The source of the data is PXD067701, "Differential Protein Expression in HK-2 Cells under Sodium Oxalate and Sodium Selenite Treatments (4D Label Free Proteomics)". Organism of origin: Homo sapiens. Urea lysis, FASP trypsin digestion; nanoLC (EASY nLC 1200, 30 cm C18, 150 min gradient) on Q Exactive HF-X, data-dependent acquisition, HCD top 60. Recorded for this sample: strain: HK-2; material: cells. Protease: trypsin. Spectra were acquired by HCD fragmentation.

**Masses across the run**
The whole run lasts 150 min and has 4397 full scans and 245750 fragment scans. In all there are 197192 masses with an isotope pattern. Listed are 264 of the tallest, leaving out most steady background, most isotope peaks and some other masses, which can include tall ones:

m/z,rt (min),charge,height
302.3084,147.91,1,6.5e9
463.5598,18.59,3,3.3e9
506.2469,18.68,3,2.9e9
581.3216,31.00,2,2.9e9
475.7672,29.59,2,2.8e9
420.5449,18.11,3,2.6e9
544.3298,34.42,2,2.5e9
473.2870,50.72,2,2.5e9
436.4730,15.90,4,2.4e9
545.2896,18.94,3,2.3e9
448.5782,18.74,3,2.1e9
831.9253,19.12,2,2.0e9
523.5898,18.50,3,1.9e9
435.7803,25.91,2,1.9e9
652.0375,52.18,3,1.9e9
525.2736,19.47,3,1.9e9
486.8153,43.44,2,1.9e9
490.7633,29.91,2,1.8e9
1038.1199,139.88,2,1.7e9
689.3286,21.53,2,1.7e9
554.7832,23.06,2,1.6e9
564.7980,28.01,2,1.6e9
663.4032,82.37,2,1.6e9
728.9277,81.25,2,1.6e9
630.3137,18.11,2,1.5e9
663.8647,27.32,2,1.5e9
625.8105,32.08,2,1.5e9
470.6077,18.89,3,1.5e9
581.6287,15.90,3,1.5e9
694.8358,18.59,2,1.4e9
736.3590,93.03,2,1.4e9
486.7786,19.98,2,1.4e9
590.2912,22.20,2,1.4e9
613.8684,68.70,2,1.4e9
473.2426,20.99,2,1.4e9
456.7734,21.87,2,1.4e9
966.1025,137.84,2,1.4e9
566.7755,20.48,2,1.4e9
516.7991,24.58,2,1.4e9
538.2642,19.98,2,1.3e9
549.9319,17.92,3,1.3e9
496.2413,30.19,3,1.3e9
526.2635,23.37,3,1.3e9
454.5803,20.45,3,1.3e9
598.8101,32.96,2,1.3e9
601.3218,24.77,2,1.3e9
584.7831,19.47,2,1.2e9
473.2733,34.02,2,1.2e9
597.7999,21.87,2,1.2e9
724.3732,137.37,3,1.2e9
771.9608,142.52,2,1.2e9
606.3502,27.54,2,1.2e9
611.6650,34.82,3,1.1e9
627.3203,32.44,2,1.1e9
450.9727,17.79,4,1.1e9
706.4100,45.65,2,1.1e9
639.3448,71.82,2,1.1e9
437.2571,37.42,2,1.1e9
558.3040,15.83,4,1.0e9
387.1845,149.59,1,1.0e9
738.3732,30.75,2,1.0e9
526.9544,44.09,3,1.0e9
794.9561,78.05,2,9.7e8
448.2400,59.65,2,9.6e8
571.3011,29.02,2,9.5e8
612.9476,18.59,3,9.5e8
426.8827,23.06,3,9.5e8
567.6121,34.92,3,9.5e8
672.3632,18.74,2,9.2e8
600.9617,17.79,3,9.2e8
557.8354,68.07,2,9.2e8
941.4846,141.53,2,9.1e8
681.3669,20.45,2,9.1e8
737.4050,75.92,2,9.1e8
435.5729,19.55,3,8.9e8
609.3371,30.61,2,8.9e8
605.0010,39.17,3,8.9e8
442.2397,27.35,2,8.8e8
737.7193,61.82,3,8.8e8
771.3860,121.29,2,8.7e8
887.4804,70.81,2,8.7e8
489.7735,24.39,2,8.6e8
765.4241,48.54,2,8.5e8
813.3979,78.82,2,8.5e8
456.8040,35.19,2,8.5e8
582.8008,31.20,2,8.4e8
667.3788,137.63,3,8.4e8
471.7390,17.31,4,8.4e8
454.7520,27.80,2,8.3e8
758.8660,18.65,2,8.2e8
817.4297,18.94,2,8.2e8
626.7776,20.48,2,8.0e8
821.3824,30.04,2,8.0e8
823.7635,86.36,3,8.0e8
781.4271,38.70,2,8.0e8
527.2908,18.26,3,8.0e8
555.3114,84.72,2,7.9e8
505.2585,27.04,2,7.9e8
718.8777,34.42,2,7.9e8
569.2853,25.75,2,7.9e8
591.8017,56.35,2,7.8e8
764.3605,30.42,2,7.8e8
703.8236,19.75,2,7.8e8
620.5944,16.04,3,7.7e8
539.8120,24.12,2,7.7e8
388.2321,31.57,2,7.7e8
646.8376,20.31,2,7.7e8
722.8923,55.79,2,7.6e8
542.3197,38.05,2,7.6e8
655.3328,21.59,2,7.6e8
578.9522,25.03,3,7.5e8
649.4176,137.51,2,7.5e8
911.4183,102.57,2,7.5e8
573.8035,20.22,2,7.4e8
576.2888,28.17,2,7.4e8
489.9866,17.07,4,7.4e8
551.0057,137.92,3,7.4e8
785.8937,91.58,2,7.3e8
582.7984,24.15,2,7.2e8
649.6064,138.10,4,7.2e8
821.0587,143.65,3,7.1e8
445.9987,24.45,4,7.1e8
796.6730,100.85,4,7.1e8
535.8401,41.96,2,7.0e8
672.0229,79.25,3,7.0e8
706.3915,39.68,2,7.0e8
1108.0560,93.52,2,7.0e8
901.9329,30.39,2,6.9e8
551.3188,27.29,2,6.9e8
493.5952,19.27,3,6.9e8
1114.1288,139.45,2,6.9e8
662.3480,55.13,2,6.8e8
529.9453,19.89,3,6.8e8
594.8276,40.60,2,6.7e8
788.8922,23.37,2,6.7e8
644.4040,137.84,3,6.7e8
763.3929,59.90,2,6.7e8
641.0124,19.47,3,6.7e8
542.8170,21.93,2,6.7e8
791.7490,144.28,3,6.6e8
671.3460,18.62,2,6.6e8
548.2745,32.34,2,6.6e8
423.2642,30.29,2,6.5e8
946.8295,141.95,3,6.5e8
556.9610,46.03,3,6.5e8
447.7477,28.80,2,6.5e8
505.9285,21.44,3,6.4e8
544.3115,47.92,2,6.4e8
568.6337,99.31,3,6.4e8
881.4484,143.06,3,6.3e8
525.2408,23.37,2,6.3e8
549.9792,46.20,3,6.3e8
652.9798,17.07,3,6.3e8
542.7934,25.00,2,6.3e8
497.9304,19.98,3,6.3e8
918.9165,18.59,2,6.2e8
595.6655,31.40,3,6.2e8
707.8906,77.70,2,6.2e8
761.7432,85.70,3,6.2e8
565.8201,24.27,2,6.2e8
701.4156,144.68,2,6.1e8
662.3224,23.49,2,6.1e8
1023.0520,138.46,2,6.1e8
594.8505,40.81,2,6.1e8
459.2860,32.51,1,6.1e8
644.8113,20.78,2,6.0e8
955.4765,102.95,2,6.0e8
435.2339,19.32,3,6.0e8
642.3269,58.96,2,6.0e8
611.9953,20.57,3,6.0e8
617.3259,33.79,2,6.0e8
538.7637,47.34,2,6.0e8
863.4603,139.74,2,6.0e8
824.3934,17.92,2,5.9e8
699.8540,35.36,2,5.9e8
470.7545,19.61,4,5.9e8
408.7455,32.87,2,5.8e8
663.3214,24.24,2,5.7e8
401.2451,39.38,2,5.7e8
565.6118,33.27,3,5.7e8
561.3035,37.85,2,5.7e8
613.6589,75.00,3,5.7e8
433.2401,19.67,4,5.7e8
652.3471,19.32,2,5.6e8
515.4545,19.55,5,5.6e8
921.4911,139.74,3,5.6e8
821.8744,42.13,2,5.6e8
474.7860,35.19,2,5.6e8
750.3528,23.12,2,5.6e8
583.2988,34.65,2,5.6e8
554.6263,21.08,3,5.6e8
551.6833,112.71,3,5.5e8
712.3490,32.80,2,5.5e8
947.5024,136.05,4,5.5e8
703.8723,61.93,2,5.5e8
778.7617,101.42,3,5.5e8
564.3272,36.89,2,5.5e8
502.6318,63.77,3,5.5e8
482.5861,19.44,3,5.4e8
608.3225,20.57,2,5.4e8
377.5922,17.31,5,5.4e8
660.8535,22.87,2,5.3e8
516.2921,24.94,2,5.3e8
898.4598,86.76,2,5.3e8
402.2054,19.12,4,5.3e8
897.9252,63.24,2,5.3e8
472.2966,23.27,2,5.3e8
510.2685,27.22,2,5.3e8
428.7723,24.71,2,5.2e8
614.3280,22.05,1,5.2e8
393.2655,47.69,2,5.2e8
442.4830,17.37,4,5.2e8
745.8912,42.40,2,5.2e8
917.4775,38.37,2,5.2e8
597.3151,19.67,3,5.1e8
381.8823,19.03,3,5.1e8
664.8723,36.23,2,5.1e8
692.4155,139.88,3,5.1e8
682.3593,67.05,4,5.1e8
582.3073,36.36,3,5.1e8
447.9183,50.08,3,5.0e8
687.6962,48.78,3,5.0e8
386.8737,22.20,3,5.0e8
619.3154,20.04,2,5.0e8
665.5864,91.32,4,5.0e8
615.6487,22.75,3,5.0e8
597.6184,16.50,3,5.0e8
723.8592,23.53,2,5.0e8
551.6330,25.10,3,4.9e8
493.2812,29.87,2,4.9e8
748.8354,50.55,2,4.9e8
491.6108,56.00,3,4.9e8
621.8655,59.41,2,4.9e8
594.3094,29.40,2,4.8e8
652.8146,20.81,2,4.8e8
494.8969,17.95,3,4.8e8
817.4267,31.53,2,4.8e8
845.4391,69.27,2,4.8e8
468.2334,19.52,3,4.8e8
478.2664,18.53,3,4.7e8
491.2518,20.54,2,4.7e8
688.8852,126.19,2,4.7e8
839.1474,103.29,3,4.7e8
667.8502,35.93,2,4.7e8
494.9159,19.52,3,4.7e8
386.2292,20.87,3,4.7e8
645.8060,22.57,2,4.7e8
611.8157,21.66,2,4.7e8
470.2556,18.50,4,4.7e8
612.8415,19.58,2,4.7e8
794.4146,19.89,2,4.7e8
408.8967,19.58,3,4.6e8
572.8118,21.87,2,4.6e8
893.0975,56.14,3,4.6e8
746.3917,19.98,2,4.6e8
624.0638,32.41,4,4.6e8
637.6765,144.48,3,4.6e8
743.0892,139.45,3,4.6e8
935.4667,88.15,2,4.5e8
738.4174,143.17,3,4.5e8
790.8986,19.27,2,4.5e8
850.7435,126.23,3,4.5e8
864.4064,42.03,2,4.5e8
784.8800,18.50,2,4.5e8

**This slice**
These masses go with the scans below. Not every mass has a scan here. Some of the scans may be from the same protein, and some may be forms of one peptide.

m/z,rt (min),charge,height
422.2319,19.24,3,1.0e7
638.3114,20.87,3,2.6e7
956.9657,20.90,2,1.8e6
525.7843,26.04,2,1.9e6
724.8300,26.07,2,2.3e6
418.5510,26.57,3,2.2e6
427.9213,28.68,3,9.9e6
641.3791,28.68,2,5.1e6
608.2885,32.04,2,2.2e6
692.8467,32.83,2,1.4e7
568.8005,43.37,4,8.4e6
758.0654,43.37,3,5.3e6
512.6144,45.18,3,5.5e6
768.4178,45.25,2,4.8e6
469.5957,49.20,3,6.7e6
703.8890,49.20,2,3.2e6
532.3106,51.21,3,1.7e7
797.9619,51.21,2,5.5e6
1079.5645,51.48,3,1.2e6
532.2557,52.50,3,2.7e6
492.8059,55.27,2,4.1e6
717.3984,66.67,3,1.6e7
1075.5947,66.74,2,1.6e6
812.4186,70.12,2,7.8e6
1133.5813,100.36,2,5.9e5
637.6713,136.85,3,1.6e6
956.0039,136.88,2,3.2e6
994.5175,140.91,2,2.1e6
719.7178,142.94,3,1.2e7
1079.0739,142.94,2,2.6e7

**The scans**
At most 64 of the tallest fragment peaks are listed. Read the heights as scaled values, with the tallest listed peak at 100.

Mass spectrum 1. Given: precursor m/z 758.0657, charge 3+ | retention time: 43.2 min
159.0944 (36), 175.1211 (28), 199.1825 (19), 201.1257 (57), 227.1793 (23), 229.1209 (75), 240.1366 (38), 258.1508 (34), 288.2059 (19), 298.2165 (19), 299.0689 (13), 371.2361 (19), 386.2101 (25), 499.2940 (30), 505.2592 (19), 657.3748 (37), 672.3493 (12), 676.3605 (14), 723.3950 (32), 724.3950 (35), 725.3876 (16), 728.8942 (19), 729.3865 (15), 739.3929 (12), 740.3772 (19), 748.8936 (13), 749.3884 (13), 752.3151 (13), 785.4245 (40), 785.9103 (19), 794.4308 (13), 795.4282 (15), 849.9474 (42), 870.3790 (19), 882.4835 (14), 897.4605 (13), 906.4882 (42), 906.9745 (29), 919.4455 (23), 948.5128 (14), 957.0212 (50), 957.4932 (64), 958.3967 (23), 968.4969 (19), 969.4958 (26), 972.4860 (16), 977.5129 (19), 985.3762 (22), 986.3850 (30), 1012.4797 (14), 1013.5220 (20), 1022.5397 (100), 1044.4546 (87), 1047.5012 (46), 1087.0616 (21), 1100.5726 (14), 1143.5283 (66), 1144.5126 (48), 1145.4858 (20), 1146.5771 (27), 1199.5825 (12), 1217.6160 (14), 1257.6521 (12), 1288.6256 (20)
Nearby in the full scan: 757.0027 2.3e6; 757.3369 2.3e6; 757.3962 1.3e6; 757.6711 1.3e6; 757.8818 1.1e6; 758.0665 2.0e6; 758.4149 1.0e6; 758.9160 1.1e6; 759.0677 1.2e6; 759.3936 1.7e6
Proposed sequence: VEMTLEILNEKEADERPAGK
Posterior probability: 90%
Peak identities:
* 1022.5397 = y18(2+)
* 229.1209 = b2
* 201.1257 = a2
* 957.0212 = y17(2+)
* 849.9474 = y15(2+)
* 906.4882 = y16(2+)
* 785.4245 = y14(2+)
* 657.3748 = y6
* 258.1508 = y3-NH3
* 1087.0616 = y19(2+)
* 1013.5220 = y18-H2O(2+)
* 972.4860 = y9
* 1100.5726 = y10

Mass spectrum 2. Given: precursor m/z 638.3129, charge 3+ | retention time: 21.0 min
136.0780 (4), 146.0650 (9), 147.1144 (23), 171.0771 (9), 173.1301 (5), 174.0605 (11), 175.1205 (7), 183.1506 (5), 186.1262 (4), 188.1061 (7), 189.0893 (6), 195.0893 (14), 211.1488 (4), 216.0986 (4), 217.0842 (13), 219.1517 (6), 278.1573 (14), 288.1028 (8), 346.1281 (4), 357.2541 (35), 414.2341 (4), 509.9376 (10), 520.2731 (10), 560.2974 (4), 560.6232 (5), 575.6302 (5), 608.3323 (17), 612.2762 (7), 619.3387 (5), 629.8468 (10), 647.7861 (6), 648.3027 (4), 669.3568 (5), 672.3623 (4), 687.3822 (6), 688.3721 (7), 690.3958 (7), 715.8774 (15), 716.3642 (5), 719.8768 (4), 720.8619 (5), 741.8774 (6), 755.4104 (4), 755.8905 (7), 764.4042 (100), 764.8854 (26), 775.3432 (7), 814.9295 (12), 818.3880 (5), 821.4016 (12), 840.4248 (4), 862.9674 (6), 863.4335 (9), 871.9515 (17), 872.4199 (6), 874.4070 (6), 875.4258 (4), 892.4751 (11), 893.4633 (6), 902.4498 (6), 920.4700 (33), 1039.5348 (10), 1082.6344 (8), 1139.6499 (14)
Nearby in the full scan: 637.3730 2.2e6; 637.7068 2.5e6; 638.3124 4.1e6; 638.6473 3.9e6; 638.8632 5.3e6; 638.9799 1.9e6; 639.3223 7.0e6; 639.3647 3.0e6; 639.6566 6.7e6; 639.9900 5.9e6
Proposed sequence: TDEEGKDVPDHAVLEMK
Posterior probability: 99%
Peak identities:
* 147.1144 = y1
* 278.1573 = y2
* 217.0842 = b2
* 520.2731 = y9(2+)
* 1039.5348 = y9
* 690.3958 = y6
* 612.2762 = b11(2+)
* 647.7861 = b12(2+)
* 189.0893 = a2
* 818.3880 = b15(2+)
* 414.2341 = y7(2+)
* 840.4248 = y15-NH3(2+)
* 719.8768 = y13(2+)
* 346.1281 = b3

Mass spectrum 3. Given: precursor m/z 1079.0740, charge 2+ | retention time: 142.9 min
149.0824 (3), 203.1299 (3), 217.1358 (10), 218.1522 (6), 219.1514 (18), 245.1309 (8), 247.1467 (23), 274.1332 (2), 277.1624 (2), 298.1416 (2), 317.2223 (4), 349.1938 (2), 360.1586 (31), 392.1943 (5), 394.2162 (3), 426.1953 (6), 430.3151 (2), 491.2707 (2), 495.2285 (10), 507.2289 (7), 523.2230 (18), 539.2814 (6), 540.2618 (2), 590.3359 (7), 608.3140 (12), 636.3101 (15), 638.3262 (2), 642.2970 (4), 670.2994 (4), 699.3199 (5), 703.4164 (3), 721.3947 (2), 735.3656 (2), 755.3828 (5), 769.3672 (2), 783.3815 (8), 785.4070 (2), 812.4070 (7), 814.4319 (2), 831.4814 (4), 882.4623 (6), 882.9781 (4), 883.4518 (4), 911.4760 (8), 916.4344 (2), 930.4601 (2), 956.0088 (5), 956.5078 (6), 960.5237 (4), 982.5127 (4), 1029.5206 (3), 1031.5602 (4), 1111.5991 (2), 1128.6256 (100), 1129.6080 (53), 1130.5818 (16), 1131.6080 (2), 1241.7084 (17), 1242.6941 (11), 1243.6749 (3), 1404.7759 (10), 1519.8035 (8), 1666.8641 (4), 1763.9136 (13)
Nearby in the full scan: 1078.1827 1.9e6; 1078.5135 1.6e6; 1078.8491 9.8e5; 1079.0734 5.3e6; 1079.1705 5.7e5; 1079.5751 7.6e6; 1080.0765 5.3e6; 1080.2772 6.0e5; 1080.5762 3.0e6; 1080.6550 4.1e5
Proposed sequence: FVFPFDYLPAEQLC[Carbamidomethyl]IVAK
Posterior probability: 99%
Peak identities:
* 1128.6256 = y10
* 360.1586 = internal-PFD
* 247.1467 = b2
* 219.1514 = a2
* 523.2230 = internal-PFDY
* 1241.7084 = y11
* 636.3101 = internal-PFDYL
* 1763.9136 = y15
* 1404.7759 = y12
* 217.1358 = internal-FP-CO
* 1519.8035 = y13
* 245.1309 = internal-FP
* 507.2289 = internal-FPFD
* 590.3359 = y5
* 956.5078 = y16(2+)+i
* 882.4623 = y15(2+)
* 218.1522 = y2
* 699.3199 = internal-PAEQLC[Carbamidomethyl]
* 956.0088 = y16(2+)
* 1666.8641 = y14
* 317.2223 = y3
* 831.4814 = y7
* 960.5237 = y8
* 1031.5602 = y9
* 394.2162 = b3
* 703.4164 = y6
* 1029.5206 = b8
* 298.1416 = internal-PAE
* 916.4344 = b7
* 735.3656 = b6-H2O
* 430.3151 = y4
* 491.2707 = b4
* 1111.5991 = y10-NH3

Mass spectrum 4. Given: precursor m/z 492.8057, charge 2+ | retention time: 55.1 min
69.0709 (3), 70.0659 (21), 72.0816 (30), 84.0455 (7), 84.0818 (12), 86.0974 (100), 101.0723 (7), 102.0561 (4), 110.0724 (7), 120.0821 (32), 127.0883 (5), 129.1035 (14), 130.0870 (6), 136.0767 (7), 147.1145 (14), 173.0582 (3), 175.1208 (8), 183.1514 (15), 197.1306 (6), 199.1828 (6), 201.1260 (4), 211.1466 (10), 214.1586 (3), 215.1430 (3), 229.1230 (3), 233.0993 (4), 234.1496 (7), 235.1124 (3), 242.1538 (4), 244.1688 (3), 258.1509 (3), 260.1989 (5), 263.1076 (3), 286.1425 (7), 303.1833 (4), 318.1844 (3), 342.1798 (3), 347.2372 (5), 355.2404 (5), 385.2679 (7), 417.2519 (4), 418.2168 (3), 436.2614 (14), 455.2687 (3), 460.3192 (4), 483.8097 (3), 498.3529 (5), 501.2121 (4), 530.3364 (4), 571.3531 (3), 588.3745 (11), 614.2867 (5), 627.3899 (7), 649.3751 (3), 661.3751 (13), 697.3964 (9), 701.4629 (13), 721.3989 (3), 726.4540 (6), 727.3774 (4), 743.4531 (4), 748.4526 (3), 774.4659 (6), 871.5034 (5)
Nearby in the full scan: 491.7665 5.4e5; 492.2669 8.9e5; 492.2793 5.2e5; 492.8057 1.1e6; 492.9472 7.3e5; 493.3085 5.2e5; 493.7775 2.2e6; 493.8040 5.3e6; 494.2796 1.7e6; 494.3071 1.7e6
Proposed sequence: IPIMLVGNK
Posterior probability: 99%
Peak identities:
* 86.0974 = imm(L/I)
* 72.0816 = imm(V)
* 70.0659 = imm(P)
* 183.1514 = a2
* 436.2614 = y8(2+)
* 147.1145 = y1
* 129.1035 = y1-H2O
* 661.3751 = y6
* 84.0818 = imm(K-NH3)
* 211.1466 = b2
* 130.0870 = y1-NH3
* 774.4659 = y7
* 871.5034 = y8
* 530.3364 = y5
* 417.2519 = y4
* 318.1844 = y3
* 455.2687 = b4

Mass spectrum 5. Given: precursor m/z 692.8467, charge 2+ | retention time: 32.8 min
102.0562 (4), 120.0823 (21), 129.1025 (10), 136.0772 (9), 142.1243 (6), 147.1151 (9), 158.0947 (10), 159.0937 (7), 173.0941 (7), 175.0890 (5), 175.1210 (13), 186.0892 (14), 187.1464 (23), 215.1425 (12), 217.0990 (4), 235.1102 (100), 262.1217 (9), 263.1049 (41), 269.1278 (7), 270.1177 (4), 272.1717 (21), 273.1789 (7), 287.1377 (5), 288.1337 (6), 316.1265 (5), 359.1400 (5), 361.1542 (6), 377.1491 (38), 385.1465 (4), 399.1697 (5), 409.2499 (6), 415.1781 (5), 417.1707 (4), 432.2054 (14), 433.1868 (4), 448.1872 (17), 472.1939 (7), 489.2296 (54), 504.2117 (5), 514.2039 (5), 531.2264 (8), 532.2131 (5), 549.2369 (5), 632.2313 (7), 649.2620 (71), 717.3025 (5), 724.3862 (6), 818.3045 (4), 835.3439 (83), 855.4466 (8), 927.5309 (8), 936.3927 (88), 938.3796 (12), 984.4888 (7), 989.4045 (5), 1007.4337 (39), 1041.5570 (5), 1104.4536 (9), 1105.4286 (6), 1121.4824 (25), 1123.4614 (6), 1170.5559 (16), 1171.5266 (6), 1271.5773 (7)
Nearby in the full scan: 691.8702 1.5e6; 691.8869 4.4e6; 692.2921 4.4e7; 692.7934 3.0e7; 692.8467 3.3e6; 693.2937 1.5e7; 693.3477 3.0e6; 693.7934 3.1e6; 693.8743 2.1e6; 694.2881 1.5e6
Proposed sequence: ITGEEMSDIYVK
Posterior probability: 85%
Peak identities:
* 1121.4824 = b10-H2O
* 187.1464 = a2
* 1170.5559 = y10
* 215.1425 = b2
* 129.1025 = y1-H2O
* 136.0772 = imm(Y)
* 147.1151 = y1
* 855.4466 = y7
* 984.4888 = y8
* 409.2499 = y3
* 102.0562 = imm(E)

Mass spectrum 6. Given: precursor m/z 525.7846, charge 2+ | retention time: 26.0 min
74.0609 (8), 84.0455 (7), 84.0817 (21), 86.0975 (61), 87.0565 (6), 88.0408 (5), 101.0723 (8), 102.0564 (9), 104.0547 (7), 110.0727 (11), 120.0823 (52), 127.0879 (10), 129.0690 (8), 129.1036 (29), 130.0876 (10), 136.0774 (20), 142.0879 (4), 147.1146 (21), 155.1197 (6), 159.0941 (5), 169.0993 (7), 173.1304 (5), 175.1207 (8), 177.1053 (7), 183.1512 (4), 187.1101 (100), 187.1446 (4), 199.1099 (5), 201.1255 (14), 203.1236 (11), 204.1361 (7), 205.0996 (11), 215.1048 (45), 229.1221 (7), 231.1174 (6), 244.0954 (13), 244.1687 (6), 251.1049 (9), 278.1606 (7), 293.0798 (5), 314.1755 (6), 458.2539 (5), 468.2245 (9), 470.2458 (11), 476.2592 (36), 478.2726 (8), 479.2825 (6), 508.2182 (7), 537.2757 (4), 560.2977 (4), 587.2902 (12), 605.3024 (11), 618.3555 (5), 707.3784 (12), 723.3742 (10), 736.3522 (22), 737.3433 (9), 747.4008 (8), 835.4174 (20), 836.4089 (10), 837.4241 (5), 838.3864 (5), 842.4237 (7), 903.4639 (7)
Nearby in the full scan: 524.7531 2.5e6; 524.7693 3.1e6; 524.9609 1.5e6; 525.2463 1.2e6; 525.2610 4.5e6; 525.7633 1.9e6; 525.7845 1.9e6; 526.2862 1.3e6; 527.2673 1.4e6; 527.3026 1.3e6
Proposed sequence: FGVEETAIGK
Posterior probability: 99%
Peak identities:
* 187.1101 = y2-NH3
* 86.0975 = imm(L/I)
* 120.0823 = imm(F)
* 129.1036 = y1-H2O
* 147.1146 = y1
* 84.0817 = imm(K-NH3)
* 205.0996 = b2
* 130.0876 = y1-NH3
* 102.0564 = imm(E)
* 747.4008 = y7
* 74.0609 = imm(T)
* 177.1053 = a2
* 84.0455 = imm(E-H2O)
* 204.1361 = y2
* 618.3555 = y6

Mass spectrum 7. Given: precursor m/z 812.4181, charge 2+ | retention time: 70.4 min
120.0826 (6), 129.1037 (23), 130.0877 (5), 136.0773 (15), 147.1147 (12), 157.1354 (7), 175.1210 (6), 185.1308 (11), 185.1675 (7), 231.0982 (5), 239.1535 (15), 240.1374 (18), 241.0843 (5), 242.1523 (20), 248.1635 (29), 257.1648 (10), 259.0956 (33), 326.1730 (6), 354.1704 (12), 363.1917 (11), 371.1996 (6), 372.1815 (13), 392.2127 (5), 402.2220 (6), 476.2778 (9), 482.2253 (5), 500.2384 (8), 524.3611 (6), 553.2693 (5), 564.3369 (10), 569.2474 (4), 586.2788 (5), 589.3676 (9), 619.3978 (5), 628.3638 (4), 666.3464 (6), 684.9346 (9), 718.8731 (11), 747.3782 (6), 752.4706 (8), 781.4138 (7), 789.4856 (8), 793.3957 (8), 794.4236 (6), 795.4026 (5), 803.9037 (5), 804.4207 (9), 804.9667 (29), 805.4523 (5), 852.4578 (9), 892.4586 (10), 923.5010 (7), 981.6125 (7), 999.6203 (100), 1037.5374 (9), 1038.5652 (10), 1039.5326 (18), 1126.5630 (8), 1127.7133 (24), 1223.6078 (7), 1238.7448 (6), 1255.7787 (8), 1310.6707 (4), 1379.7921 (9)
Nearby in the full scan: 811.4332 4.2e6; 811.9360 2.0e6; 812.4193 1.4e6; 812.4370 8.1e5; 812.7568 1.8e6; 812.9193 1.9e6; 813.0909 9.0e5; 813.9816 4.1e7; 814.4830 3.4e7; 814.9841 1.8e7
Proposed sequence: LAESWNAAFLESSAK
Posterior probability: 90%
Peak identities:
* 129.1037 = y1-H2O
* 147.1147 = y1
* 185.1308 = b2
* 1037.5374 = y10
* 852.4578 = y8
* 923.5010 = y9
* 1223.6078 = y11
* 781.4138 = y7
* 157.1354 = a2
* 120.0826 = imm(F)
* 130.0877 = y1-NH3
* 803.9037 = precursor-NH3(2+)
* 392.2127 = y4
* 1310.6707 = y12

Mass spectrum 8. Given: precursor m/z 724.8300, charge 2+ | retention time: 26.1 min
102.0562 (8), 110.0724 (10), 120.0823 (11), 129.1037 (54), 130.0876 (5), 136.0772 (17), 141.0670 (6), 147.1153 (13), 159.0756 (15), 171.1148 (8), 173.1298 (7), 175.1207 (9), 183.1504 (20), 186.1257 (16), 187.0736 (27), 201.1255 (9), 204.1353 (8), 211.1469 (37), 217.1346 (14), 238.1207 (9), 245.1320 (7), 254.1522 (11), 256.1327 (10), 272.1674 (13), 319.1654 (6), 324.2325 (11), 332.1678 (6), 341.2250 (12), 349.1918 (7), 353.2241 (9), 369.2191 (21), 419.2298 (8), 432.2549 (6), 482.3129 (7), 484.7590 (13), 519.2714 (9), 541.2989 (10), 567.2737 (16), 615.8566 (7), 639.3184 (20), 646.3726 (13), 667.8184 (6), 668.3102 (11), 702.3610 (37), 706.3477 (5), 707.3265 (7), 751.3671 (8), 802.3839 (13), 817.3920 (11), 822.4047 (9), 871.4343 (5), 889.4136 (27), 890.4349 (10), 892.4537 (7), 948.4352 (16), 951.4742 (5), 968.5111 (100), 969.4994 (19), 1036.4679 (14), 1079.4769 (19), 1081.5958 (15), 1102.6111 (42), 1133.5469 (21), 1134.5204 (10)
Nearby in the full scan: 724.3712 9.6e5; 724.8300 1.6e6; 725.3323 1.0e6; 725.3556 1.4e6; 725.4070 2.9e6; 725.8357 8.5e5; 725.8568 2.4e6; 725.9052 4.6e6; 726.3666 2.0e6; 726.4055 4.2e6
Proposed sequence: GEEPFSYGYGGTGK
Posterior probability: 99%
Peak identities:
* 129.1037 = y1-H2O
* 889.4136 = y9
* 187.0736 = b2
* 1133.5469 = y11
* 639.3184 = y7
* 136.0772 = imm(Y)
* 567.2737 = y11(2+)
* 186.1257 = y2-H2O
* 159.0756 = a2
* 147.1153 = y1
* 802.3839 = y8
* 120.0823 = imm(F)
* 102.0562 = imm(E)
* 419.2298 = y5
* 204.1353 = y2
* 130.0876 = y1-NH3

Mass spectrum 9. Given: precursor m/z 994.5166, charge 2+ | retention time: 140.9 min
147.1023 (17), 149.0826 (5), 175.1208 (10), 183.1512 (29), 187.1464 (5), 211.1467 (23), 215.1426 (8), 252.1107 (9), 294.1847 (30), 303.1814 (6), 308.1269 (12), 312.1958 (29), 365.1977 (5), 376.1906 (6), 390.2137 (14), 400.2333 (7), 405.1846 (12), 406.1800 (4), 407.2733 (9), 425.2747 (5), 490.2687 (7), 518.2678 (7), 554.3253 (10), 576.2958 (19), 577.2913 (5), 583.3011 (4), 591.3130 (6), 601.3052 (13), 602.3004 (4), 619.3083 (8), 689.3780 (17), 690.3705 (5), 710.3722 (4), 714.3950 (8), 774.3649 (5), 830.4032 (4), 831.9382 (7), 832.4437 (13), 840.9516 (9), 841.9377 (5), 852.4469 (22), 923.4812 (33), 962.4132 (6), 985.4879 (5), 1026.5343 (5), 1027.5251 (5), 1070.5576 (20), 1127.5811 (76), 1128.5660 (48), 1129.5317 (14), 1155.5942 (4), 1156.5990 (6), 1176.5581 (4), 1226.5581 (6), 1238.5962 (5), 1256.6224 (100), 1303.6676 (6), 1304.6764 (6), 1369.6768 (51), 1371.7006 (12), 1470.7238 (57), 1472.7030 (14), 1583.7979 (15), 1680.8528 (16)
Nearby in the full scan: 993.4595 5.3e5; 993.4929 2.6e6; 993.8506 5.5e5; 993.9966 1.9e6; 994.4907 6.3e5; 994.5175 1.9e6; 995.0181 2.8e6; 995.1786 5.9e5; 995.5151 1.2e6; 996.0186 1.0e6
Proposed sequence: SGYPLTIEGFAYLWSGAR
Posterior probability: 99%
Peak identities:
* 1256.6224 = y11
* 1127.5811 = y10
* 923.4812 = y8
* 294.1847 = internal-PLT-H2O
* 183.1512 = internal-PL-CO
* 312.1958 = internal-PLT
* 211.1467 = internal-PL
* 852.4469 = y7
* 1070.5576 = y9
* 576.2958 = y5
* 689.3780 = y6
* 390.2137 = y4
* 832.4437 = y15-NH3(2+)
* 601.3052 = b6-H2O
* 405.1846 = b4
* 308.1269 = b3
* 175.1208 = y1
* 554.3253 = internal-PLTIE
* 840.9516 = y15(2+)
* 619.3083 = b6
* 714.3950 = b7-H2O
* 215.1426 = internal-LT
* 831.9382 = y15-H2O(2+)
* 518.2678 = b5
* 490.2687 = a5
* 303.1814 = y3
* 1238.5962 = y11-H2O
* 187.1464 = internal-LT-CO

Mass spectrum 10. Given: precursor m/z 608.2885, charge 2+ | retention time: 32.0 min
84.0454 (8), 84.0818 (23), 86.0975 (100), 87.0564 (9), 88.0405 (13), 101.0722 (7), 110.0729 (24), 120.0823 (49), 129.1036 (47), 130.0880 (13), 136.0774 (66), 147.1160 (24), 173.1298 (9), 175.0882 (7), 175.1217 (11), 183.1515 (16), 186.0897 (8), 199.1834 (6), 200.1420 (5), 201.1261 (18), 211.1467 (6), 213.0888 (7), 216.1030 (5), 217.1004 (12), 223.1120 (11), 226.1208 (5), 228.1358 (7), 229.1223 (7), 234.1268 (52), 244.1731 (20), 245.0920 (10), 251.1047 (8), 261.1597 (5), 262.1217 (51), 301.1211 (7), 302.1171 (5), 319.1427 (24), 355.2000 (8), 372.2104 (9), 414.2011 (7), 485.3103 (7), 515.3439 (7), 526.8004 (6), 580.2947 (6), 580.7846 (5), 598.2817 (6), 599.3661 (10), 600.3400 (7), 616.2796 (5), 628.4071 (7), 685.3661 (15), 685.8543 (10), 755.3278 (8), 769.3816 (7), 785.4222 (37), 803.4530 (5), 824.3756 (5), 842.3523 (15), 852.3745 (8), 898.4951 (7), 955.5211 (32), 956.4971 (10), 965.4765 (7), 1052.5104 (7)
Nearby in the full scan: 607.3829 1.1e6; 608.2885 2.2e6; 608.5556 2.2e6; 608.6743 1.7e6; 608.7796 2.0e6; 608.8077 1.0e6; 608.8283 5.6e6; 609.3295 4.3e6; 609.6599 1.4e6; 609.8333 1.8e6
Proposed sequence: YSLDEFEANK
Posterior probability: 75%
Peak identities:
* 86.0975 = imm(L/I)
* 136.0774 = imm(Y)
* 120.0823 = imm(F)
* 129.1036 = y1-H2O
* 147.1160 = y1
* 84.0818 = imm(K-NH3)
* 130.0880 = y1-NH3
* 88.0405 = imm(D)
* 223.1120 = a2
* 87.0564 = imm(N)
* 251.1047 = b2
* 852.3745 = y7
* 84.0454 = imm(E-H2O)
* 755.3278 = b6
* 965.4765 = y8
* 1052.5104 = y9
* 261.1597 = y2

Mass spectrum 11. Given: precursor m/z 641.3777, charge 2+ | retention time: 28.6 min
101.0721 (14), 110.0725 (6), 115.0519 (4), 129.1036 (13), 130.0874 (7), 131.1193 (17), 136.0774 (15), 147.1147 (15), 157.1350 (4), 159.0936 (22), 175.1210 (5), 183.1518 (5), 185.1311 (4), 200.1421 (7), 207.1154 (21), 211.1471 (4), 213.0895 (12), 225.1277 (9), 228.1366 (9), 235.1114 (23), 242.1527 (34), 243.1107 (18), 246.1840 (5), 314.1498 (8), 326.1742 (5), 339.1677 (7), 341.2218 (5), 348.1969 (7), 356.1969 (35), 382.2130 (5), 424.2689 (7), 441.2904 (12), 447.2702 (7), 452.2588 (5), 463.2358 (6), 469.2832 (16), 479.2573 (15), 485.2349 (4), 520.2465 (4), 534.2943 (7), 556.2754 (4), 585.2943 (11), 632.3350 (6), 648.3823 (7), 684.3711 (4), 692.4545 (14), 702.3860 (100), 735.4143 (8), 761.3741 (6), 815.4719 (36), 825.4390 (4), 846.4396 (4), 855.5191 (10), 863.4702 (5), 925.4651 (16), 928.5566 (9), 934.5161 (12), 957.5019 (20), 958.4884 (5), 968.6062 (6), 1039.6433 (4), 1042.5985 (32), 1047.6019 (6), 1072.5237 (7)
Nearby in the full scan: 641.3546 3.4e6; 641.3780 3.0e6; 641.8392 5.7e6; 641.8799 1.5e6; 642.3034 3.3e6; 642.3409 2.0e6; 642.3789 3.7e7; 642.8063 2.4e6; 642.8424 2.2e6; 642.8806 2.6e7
Proposed sequence: GGQALYPHVLVK
Posterior probability: 90%
Peak identities:
* 243.1107 = b3
* 147.1147 = y1
* 136.0774 = imm(Y)
* 692.4545 = y6
* 101.0721 = imm(Q)
* 129.1036 = y1-H2O
* 855.5191 = y7
* 314.1498 = b4
* 130.0874 = y1-NH3
* 968.6062 = y8
* 110.0725 = imm(H)
* 246.1840 = y2
* 1039.6433 = y9
* 115.0519 = b2

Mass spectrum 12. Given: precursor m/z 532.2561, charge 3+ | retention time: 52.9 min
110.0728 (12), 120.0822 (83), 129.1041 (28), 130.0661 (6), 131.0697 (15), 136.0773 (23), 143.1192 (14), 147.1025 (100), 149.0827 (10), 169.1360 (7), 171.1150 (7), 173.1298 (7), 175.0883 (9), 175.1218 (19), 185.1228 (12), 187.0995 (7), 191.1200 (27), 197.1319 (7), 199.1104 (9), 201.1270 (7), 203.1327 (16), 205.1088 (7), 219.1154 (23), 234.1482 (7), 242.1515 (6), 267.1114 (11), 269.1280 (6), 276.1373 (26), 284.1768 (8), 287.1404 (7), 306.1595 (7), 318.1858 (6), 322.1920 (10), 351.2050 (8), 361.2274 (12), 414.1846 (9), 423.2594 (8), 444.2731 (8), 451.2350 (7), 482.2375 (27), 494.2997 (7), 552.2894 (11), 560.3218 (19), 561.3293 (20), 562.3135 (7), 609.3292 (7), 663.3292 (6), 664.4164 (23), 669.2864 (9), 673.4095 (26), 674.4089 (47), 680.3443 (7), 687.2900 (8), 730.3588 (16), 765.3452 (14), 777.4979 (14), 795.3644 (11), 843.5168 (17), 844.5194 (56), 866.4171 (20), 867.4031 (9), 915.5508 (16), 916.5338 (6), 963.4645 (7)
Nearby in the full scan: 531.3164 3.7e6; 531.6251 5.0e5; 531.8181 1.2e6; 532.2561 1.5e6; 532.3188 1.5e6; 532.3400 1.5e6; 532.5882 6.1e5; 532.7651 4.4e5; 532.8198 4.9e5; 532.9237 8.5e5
Proposed sequence: EHFWSIDQTEFR
Posterior probability: 99%
Peak identities:
* 120.0822 = imm(F)
* 175.1218 = y1
* 110.0728 = imm(H)
* 552.2894 = y4
* 267.1114 = b2
* 795.3644 = y6
* 322.1920 = y2
* 669.2864 = b5-H2O
* 414.1846 = b3
* 687.2900 = b5
* 680.3443 = y5
* 451.2350 = y3
* 663.3292 = y5-NH3

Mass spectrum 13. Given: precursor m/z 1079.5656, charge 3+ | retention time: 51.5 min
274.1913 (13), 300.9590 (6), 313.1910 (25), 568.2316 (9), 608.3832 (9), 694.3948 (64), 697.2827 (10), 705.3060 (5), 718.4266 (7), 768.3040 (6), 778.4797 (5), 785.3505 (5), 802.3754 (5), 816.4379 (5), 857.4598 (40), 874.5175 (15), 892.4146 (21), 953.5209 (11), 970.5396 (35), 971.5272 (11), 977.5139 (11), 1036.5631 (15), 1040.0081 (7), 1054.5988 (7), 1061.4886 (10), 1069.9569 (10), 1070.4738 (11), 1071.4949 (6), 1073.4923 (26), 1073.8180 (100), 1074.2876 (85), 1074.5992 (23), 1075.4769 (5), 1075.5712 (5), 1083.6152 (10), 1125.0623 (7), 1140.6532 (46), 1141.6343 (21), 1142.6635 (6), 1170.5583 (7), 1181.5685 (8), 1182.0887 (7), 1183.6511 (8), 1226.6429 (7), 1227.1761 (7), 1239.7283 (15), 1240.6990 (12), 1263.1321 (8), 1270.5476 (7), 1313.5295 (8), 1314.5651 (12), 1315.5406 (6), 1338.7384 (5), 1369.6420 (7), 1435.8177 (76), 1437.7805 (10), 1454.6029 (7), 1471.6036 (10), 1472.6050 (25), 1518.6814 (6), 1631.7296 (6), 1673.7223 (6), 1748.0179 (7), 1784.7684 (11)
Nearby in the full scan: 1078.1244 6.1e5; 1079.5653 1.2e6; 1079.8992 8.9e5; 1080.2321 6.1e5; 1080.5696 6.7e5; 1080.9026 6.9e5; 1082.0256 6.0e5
Proposed sequence: QPTEEEASSKEDSAPSKPVVGIIYPPPEVR
Posterior probability: 90%
Peak identities:
* 1435.8177 = y13
* 694.3948 = y6
* 1140.6532 = y10
* 857.4598 = y7
* 970.5396 = y8
* 1472.6050 = b14-NH3
* 313.1910 = internal-PSK
* 892.4146 = b17-H2O(2+)
* 1239.7283 = y11
* 874.5175 = y16(2+)
* 274.1913 = y2
* 1314.5651 = b12-NH3
* 1070.4738 = b10-NH3
* 953.5209 = y8-NH3
* 1784.7684 = b17-NH3
* 1471.6036 = b14-H2O
* 697.2827 = b6-NH3
* 1083.6152 = y9
* 608.3832 = internal-PSKPVV
* 568.2316 = b5-NH3
* 1263.1321 = b24-H2O(2+)
* 1748.0179 = y16
* 1040.0081 = b20-H2O(2+)
* 1125.0623 = b22-H2O(2+)
* 1182.0887 = b23-NH3(2+)
* 1226.6429 = y23(2+)
* 718.4266 = y13(2+)
* 768.3040 = b7-NH3
* 1673.7223 = b16
* 1075.5712 = y20(2+)
* 785.3505 = b7

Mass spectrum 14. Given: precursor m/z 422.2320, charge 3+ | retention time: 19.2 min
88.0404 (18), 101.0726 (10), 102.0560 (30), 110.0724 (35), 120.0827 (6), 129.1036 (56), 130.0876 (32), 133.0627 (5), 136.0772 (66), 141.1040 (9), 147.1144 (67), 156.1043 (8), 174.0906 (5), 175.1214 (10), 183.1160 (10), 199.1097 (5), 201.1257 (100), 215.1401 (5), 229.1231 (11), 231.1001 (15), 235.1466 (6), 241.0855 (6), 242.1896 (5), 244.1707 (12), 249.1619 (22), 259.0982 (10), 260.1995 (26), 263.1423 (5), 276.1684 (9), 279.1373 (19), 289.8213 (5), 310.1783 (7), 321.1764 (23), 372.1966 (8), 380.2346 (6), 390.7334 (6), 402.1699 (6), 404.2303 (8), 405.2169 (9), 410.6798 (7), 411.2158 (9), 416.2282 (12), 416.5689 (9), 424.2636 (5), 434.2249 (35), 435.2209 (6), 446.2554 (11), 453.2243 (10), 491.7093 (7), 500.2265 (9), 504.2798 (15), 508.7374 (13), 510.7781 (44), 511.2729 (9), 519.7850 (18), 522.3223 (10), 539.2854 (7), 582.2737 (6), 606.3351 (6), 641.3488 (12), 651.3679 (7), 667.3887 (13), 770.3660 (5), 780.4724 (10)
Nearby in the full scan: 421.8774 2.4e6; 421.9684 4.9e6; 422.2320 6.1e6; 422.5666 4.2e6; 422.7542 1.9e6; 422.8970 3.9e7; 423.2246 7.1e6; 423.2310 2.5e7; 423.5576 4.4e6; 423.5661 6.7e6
Proposed sequence: QGLVPEHVETR
Posterior probability: 99%
Peak identities:
* 110.0724 = imm(H)
* 434.2249 = y7(2+)
* 102.0560 = imm(E)
* 321.1764 = y5(2+)
* 504.2798 = y4
* 416.2282 = precursor-H2O(3+)
* 641.3488 = y5
* 101.0726 = a1
* 175.1214 = y1
* 276.1684 = y2
* 405.2169 = y3
* 372.1966 = b7-H2O(2+)
* 380.2346 = b4-H2O
* 606.3351 = b6-H2O
* 770.3660 = y6

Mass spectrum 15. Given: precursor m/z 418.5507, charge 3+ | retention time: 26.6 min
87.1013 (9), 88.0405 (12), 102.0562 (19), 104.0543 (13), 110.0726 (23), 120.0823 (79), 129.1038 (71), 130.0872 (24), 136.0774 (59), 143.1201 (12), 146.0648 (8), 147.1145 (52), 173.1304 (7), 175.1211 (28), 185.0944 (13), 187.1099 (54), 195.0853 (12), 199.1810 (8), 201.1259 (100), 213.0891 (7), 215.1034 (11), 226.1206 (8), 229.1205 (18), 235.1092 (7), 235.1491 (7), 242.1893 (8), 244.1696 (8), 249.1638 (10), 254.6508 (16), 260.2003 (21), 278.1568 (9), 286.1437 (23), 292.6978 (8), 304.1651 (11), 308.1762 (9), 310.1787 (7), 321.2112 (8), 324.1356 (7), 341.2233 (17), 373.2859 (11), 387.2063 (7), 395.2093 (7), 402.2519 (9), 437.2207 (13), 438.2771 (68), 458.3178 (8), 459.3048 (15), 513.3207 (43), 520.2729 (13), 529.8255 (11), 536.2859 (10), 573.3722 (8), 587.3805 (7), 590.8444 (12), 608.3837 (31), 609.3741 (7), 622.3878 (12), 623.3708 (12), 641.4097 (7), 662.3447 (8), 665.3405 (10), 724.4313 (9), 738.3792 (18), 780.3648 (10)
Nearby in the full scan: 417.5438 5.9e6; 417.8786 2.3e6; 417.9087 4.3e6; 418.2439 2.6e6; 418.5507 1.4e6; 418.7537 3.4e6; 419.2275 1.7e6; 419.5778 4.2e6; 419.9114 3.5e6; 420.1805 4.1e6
Proposed sequence: DVPDHAVLEMK
Posterior probability: 98%
Peak identities:
* 129.1038 = y1-H2O
* 187.1099 = a2
* 147.1145 = y1
* 130.0872 = y1-NH3
* 110.0726 = imm(H)
* 102.0562 = imm(E)
* 104.0543 = imm(M)
* 520.2729 = y4
* 88.0405 = a1
* 215.1034 = b2
* 278.1568 = y2
* 310.1787 = y5(2+)

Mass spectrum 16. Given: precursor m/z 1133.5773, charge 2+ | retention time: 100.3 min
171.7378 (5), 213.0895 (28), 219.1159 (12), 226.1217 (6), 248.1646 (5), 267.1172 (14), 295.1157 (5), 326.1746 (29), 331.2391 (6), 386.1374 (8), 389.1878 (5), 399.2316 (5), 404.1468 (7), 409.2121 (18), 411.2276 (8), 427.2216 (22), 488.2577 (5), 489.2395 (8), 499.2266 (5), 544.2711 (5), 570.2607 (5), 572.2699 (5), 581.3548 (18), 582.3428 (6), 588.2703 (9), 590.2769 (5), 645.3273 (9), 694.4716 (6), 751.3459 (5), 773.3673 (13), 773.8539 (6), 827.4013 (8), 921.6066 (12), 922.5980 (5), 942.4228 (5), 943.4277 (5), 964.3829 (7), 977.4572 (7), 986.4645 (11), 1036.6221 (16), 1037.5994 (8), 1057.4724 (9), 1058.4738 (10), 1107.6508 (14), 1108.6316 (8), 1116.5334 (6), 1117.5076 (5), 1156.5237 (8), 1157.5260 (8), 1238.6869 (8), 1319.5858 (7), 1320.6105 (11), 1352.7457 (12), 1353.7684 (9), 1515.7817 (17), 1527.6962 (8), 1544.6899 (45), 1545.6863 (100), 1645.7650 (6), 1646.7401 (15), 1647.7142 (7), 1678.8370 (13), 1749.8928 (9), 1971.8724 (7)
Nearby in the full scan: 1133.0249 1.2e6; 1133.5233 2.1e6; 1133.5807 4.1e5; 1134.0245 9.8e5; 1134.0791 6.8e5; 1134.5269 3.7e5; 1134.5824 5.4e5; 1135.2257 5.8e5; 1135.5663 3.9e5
Proposed sequence: DSNSLAYYNMAN[Deamidated]GAVIHLALK
Posterior probability: 99%
Peak identities:
* 1515.7817 = y14
* 1036.6221 = y10
* 1107.6508 = y11
* 1678.8370 = y15
* 921.6066 = y9
* 1352.7457 = y13
* 588.2703 = b6
* 1749.8928 = y16
* 386.1374 = b4-H2O
* 1238.6869 = y12
* 404.1468 = b4
* 331.2391 = y3
* 694.4716 = y6
* 499.2266 = b5-H2O
* 570.2607 = b6-H2O
* 751.3459 = b7

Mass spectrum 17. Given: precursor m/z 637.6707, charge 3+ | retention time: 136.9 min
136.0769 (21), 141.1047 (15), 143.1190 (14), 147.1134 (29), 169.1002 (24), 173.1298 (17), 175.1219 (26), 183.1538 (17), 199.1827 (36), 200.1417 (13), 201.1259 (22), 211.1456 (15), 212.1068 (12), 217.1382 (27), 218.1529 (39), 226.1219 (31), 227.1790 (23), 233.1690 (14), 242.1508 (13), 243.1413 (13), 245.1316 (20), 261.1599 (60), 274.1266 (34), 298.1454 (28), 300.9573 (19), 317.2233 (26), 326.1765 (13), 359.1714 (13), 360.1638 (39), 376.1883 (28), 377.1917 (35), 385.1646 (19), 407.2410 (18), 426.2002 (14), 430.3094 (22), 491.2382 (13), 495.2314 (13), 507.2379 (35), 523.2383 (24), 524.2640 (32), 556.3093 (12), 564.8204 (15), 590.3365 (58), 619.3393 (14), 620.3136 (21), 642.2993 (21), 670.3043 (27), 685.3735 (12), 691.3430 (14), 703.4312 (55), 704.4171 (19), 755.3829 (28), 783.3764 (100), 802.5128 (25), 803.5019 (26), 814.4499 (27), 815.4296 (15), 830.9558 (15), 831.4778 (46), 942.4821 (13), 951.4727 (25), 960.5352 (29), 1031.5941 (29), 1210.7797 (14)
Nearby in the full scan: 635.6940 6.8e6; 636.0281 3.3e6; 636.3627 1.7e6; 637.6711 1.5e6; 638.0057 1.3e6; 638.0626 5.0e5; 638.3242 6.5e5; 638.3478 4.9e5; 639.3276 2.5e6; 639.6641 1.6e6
Relative to scan 3, this peptide measures about 246.14 Da lighter. Recurring here: that scan's y2, y3, y4, y5, y6, y7 and y8. Shifted by that mass: scan 3's b4 to 245.1316 (b2 here), b7 to 670.3043 (b5 here), b8 to 783.3764 (b6 here).
Proposed sequence: FPFDYLPAEQLC[Carbamidomethyl]IVAK
Posterior probability: 99%
Peak identities:
* 783.3764 = b6
* 590.3365 = y5
* 703.4312 = y6
* 831.4778 = y7
* 218.1529 = y2
* 507.2379 = b4
* 147.1134 = y1
* 960.5352 = y8
* 755.3829 = a6
* 298.1454 = internal-PAE
* 814.4499 = y7-NH3
* 217.1382 = a2
* 670.3043 = b5
* 317.2233 = y3
* 951.4727 = b8
* 430.3094 = y4
* 201.1259 = y2-NH3
* 136.0769 = imm(Y)
* 642.2993 = a5
* 245.1316 = b2
* 564.8204 = y10(2+)
* 426.2002 = internal-PAEQ
* 200.1417 = y2-H2O
* 556.3093 = y10-NH3(2+)

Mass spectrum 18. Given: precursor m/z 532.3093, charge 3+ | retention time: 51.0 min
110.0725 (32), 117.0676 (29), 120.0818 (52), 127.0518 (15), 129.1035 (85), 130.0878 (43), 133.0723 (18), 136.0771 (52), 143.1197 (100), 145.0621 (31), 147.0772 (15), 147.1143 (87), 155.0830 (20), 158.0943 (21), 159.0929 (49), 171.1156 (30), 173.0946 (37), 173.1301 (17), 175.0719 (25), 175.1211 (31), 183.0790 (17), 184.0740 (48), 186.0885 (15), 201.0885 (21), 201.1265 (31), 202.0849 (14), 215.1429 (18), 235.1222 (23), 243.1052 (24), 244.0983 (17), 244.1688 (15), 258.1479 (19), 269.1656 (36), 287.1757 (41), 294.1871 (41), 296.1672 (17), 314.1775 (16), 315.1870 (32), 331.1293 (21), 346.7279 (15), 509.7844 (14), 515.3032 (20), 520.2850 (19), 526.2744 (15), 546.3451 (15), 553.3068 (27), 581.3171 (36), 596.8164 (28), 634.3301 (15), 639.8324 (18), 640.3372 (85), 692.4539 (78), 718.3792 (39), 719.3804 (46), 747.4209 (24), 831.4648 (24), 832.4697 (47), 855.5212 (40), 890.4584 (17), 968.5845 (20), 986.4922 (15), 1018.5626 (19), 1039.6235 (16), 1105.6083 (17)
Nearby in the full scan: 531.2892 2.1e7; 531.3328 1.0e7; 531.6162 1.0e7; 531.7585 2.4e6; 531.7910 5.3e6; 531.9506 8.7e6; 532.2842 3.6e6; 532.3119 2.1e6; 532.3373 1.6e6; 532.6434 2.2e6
Compared with scan 11, the neutral mass is about 313.17 Da heavier. Recurring here: scan 11's y1, y6, y7, y8 and y9.
Proposed sequence: EALGGQALYPHVLVK
Posterior probability: 90%
Peak identities:
* 147.1143 = y1
* 129.1035 = y1-H2O
* 692.4539 = y6
* 136.0771 = imm(Y)
* 130.0878 = y1-NH3
* 855.5212 = y7
* 173.0946 = a2
* 110.0725 = imm(H)
* 201.0885 = b2
* 968.5845 = y8
* 183.0790 = b2-H2O
* 296.1672 = b3-H2O
* 1039.6235 = y9
* 314.1775 = b3
* 546.3451 = internal-PHVLV
* 346.7279 = y6(2+)

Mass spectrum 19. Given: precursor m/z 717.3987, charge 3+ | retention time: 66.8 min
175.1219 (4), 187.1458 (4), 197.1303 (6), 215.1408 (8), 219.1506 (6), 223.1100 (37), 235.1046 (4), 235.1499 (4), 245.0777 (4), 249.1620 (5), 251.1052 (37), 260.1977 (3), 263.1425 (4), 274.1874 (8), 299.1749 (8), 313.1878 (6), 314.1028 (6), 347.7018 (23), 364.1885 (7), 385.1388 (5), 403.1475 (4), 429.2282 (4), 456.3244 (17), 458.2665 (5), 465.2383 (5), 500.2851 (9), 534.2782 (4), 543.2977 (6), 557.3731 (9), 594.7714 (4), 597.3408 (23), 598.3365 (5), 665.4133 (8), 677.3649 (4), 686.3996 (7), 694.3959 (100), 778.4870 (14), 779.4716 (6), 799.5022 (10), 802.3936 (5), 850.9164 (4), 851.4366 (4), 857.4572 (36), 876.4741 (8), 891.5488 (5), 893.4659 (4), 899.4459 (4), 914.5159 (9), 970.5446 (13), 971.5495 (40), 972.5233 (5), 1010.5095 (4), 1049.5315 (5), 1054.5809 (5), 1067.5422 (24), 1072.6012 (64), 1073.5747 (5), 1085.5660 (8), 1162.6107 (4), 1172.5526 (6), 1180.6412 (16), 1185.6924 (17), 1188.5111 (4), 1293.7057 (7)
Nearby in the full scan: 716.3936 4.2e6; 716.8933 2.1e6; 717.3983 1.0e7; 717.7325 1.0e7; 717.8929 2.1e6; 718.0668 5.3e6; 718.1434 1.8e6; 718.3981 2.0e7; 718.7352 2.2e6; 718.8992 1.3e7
Relative to scan 13, the neutral mass is about 1086.50 Da lighter. Recurring here: that scan's y2, y6, y7 and y8.
Proposed sequence: EDSAPSKPVVGIIYPPPEVR
Posterior probability: 99%
Peak identities:
* 694.3959 = y6
* 857.4572 = y7
* 1067.5422 = b11
* 597.3408 = y5
* 347.7018 = y6(2+)
* 1180.6412 = b12
* 970.5446 = y8
* 500.2851 = y4
* 274.1874 = y2
* 299.1749 = y5(2+)
* 1293.7057 = b13
* 313.1878 = internal-PSK
* 314.1028 = b3-H2O
* 197.1303 = internal-PV
* 385.1388 = b4-H2O
* 1049.5315 = b11-H2O
* 1162.6107 = b12-H2O
* 677.3649 = y6-NH3
* 175.1219 = y1
* 1010.5095 = b10
* 245.0777 = b2
* 534.2782 = b11(2+)
* 403.1475 = b4
* 429.2282 = y7(2+)

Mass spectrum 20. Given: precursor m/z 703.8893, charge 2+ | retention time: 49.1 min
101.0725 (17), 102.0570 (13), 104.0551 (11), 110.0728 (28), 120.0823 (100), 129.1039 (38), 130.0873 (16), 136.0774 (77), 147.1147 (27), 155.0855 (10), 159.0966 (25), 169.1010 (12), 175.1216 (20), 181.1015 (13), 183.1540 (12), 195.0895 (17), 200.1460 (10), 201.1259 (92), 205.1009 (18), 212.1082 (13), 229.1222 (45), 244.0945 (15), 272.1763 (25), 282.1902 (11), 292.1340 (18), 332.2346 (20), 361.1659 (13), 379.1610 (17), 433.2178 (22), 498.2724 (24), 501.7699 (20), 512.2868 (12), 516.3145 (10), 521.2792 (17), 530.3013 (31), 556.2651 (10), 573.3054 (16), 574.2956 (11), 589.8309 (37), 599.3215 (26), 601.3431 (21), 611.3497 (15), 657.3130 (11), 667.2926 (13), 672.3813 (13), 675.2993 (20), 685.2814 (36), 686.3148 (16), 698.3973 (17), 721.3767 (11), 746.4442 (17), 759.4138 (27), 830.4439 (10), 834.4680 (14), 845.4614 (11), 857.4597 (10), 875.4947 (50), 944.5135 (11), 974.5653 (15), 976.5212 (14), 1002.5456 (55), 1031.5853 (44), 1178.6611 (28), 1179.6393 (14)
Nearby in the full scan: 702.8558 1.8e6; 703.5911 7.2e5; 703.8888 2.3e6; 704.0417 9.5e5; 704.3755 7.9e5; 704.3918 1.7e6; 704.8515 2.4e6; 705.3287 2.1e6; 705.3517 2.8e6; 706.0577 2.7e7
Proposed sequence: DIFGVEETAIGKK
Posterior probability: 99%
Peak identities:
* 120.0823 = imm(F)
* 201.1259 = a2
* 875.4947 = y8
* 229.1222 = b2
* 1031.5853 = y10
* 129.1039 = y1-H2O
* 589.8309 = y11(2+)
* 1178.6611 = y11
* 147.1147 = y1
* 433.2178 = b4
* 332.2346 = y3
* 746.4442 = y7
* 130.0873 = y1-NH3
* 974.5653 = y9
* 102.0570 = imm(E)

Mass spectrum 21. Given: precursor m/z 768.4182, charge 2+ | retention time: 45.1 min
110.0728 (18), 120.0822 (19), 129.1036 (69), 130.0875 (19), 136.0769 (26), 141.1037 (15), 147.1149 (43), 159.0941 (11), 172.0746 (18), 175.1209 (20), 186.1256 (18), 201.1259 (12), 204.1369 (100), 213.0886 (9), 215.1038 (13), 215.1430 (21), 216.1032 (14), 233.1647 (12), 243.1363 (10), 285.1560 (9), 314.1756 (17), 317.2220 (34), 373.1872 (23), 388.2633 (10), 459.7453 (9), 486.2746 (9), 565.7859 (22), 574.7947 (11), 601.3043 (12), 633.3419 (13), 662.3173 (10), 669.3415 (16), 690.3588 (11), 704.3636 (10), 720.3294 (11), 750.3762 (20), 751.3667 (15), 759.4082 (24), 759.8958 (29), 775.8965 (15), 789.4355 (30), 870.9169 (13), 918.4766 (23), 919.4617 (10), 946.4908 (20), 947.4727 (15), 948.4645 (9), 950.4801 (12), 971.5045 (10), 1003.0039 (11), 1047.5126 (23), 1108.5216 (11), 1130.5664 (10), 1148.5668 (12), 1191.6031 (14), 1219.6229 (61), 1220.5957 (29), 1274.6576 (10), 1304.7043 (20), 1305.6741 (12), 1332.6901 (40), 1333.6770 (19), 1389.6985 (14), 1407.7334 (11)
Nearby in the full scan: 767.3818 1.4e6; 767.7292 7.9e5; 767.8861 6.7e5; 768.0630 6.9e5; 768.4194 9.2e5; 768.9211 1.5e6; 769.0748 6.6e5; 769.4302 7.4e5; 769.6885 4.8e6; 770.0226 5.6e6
Relative to scan 6, this peptide measures about 485.27 Da heavier. Recurring here: scan 6's y1 and y2. Moved by the same mass: that scan's b2 to 690.3588 (b6 here).
Proposed sequence: RTDIFGVEETAIGK
Posterior probability: 99%
Peak identities:
* 204.1369 = y2
* 129.1036 = y1-H2O
* 1219.6229 = b11
* 147.1149 = y1
* 1332.6901 = b12
* 317.2220 = y3
* 789.4355 = b7
* 759.8958 = precursor-NH3(2+)
* 759.4082 = precursor-H2O(2+)
* 1047.5126 = b9
* 918.4766 = b8
* 373.1872 = b3
* 565.7859 = b10-H2O(2+)
* 1304.7043 = a12
* 120.0822 = imm(F)
* 130.0875 = y1-NH3
* 186.1256 = y2-H2O
* 1389.6985 = b13
* 633.3419 = b5
* 601.3043 = b11-H2O(2+)
* 1148.5668 = b10
* 690.3588 = b6
* 574.7947 = b10(2+)
* 1130.5664 = b10-H2O
* 388.2633 = y4
* 486.2746 = b4
* 459.7453 = b8(2+)

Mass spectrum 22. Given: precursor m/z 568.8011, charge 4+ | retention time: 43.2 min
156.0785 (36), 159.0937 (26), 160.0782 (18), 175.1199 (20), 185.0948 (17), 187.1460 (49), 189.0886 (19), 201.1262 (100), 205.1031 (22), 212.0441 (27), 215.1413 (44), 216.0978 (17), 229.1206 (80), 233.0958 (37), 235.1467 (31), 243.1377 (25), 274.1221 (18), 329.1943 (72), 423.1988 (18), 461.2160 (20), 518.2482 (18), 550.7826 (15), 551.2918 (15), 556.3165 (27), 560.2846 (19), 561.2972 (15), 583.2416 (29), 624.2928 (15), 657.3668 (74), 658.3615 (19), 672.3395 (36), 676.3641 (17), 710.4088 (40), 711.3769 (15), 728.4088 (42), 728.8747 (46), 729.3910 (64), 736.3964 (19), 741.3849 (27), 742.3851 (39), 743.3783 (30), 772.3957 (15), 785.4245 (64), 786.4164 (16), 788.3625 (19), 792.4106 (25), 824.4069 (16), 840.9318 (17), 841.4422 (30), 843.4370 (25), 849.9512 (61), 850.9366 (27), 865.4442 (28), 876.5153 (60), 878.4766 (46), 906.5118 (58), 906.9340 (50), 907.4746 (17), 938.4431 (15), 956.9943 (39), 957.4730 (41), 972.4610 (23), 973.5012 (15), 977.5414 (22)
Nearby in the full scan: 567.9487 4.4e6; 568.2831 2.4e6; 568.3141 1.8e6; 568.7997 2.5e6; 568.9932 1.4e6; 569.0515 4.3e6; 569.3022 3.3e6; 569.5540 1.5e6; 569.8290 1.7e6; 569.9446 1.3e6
The same neutral mass as scan 1, at another charge and at about the same time. Recurring here: that scan's b2, y6, y14(2+) and y15(2+).
Proposed sequence: VEMTLEILNEKEADERPAGK
Posterior probability: 99%
Peak identities:
* 201.1262 = a2
* 229.1206 = b2
* 657.3668 = y6
* 785.4245 = y14(2+)
* 849.9512 = y15(2+)
* 728.8747 = y13(2+)
* 742.3851 = b13-NH3(2+)
* 956.9943 = y17(2+)
* 672.3395 = y12(2+)
* 843.4370 = y8
* 972.4610 = y9
* 840.9318 = y15-H2O(2+)
* 550.7826 = y10(2+)
* 772.3957 = y7
Further peaks fit a co-eluting peptide: GDLPREPLVATNLPGR, 3+, precursor 568.99. Ions: y1 175.1199, y3 329.1943, y7 728.4088, b8 878.4766, b9 977.5414

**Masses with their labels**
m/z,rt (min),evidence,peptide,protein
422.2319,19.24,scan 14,QGLVPEHVETR,MYOF (or a close relative)
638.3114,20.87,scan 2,TDEEGKDVPDHAVLEMK,HNRNPUL1
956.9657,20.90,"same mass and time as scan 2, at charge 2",TDEEGKDVPDHAVLEMK,HNRNPUL1
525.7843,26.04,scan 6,FGVEETAIGK,SF3A1
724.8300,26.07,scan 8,GEEPFSYGYGGTGK,HNRNPUL1
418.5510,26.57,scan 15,DVPDHAVLEMK,HNRNPUL1
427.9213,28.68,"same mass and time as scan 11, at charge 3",GGQALYPHVLVK,HNRNPUL1
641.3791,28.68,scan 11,GGQALYPHVLVK,HNRNPUL1
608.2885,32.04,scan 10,YSLDEFEANK (uncertain),"MYOF, if the peptide is right"
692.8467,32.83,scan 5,ITGEEMSDIYVK,MYOF
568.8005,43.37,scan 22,VEMTLEILNEKEADERPAGK,MYOF
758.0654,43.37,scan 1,VEMTLEILNEKEADERPAGK,MYOF
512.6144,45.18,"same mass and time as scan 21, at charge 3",RTDIFGVEETAIGK,SF3A1
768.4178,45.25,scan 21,RTDIFGVEETAIGK,SF3A1
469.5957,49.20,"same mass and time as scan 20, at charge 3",DIFGVEETAIGKK,SF3A1
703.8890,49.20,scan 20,DIFGVEETAIGKK,SF3A1
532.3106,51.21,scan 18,EALGGQALYPHVLVK,HNRNPUL1
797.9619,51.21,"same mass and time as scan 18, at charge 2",EALGGQALYPHVLVK,HNRNPUL1
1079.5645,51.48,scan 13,QPTEEEASSKEDSAPSKPVVGIIYPPPEVR,SF3A1
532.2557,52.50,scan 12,EHFWSIDQTEFR,MYOF
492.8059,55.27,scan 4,IPIMLVGNK,RHEB (or a close relative)
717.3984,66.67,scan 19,EDSAPSKPVVGIIYPPPEVR,SF3A1
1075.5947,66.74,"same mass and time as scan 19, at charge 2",EDSAPSKPVVGIIYPPPEVR,SF3A1
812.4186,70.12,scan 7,LAESWNAAFLESSAK,RHEB
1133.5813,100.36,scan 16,DSNSLAYYNMAN[Deamidated]GAVIHLALK,SF3A1
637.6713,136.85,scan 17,FPFDYLPAEQLC[Carbamidomethyl]IVAK,MYOF
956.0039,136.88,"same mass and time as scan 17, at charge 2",FPFDYLPAEQLC[Carbamidomethyl]IVAK,MYOF
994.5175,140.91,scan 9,SGYPLTIEGFAYLWSGAR,HNRNPUL1
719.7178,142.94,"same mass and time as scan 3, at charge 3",FVFPFDYLPAEQLC[Carbamidomethyl]IVAK,MYOF
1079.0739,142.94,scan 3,FVFPFDYLPAEQLC[Carbamidomethyl]IVAK,MYOF

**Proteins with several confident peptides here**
- Scans 1, 3, 5, 12, 14, 17 and 22: 6 peptides of Myoferlin (MYOF, Q9NZM1). These scans cover residues 1735-1745, 1807-1818, 1848-1865, 1867-1878 and 1966-1985 of its 2061 residues. 1 of the peptides could also come from a close relative. Scan 10 may belong here too.
- Scans 2, 8, 9, 11, 15 and 18: 6 peptides of Heterogeneous nuclear ribonucleoprotein U-like protein 1 (HNRNPUL1, Q9BUJ2). These scans cover residues 230-247, 296-309, 361-375 and 546-562 of its 856 residues.
- Scans 4 and 7: 2 peptides of GTP-binding protein Rheb (RHEB, Q15382). These scans cover residues 112-120 and 137-151 of its 184 residues. 1 of the peptides could also come from a close relative.
- Scans 6, 13, 16, 19, 20 and 21: 6 peptides of Splicing factor 3A subunit 1 (SF3A1, Q15459). These scans cover residues 21-50, 473-487 and 766-786 of its 793 residues.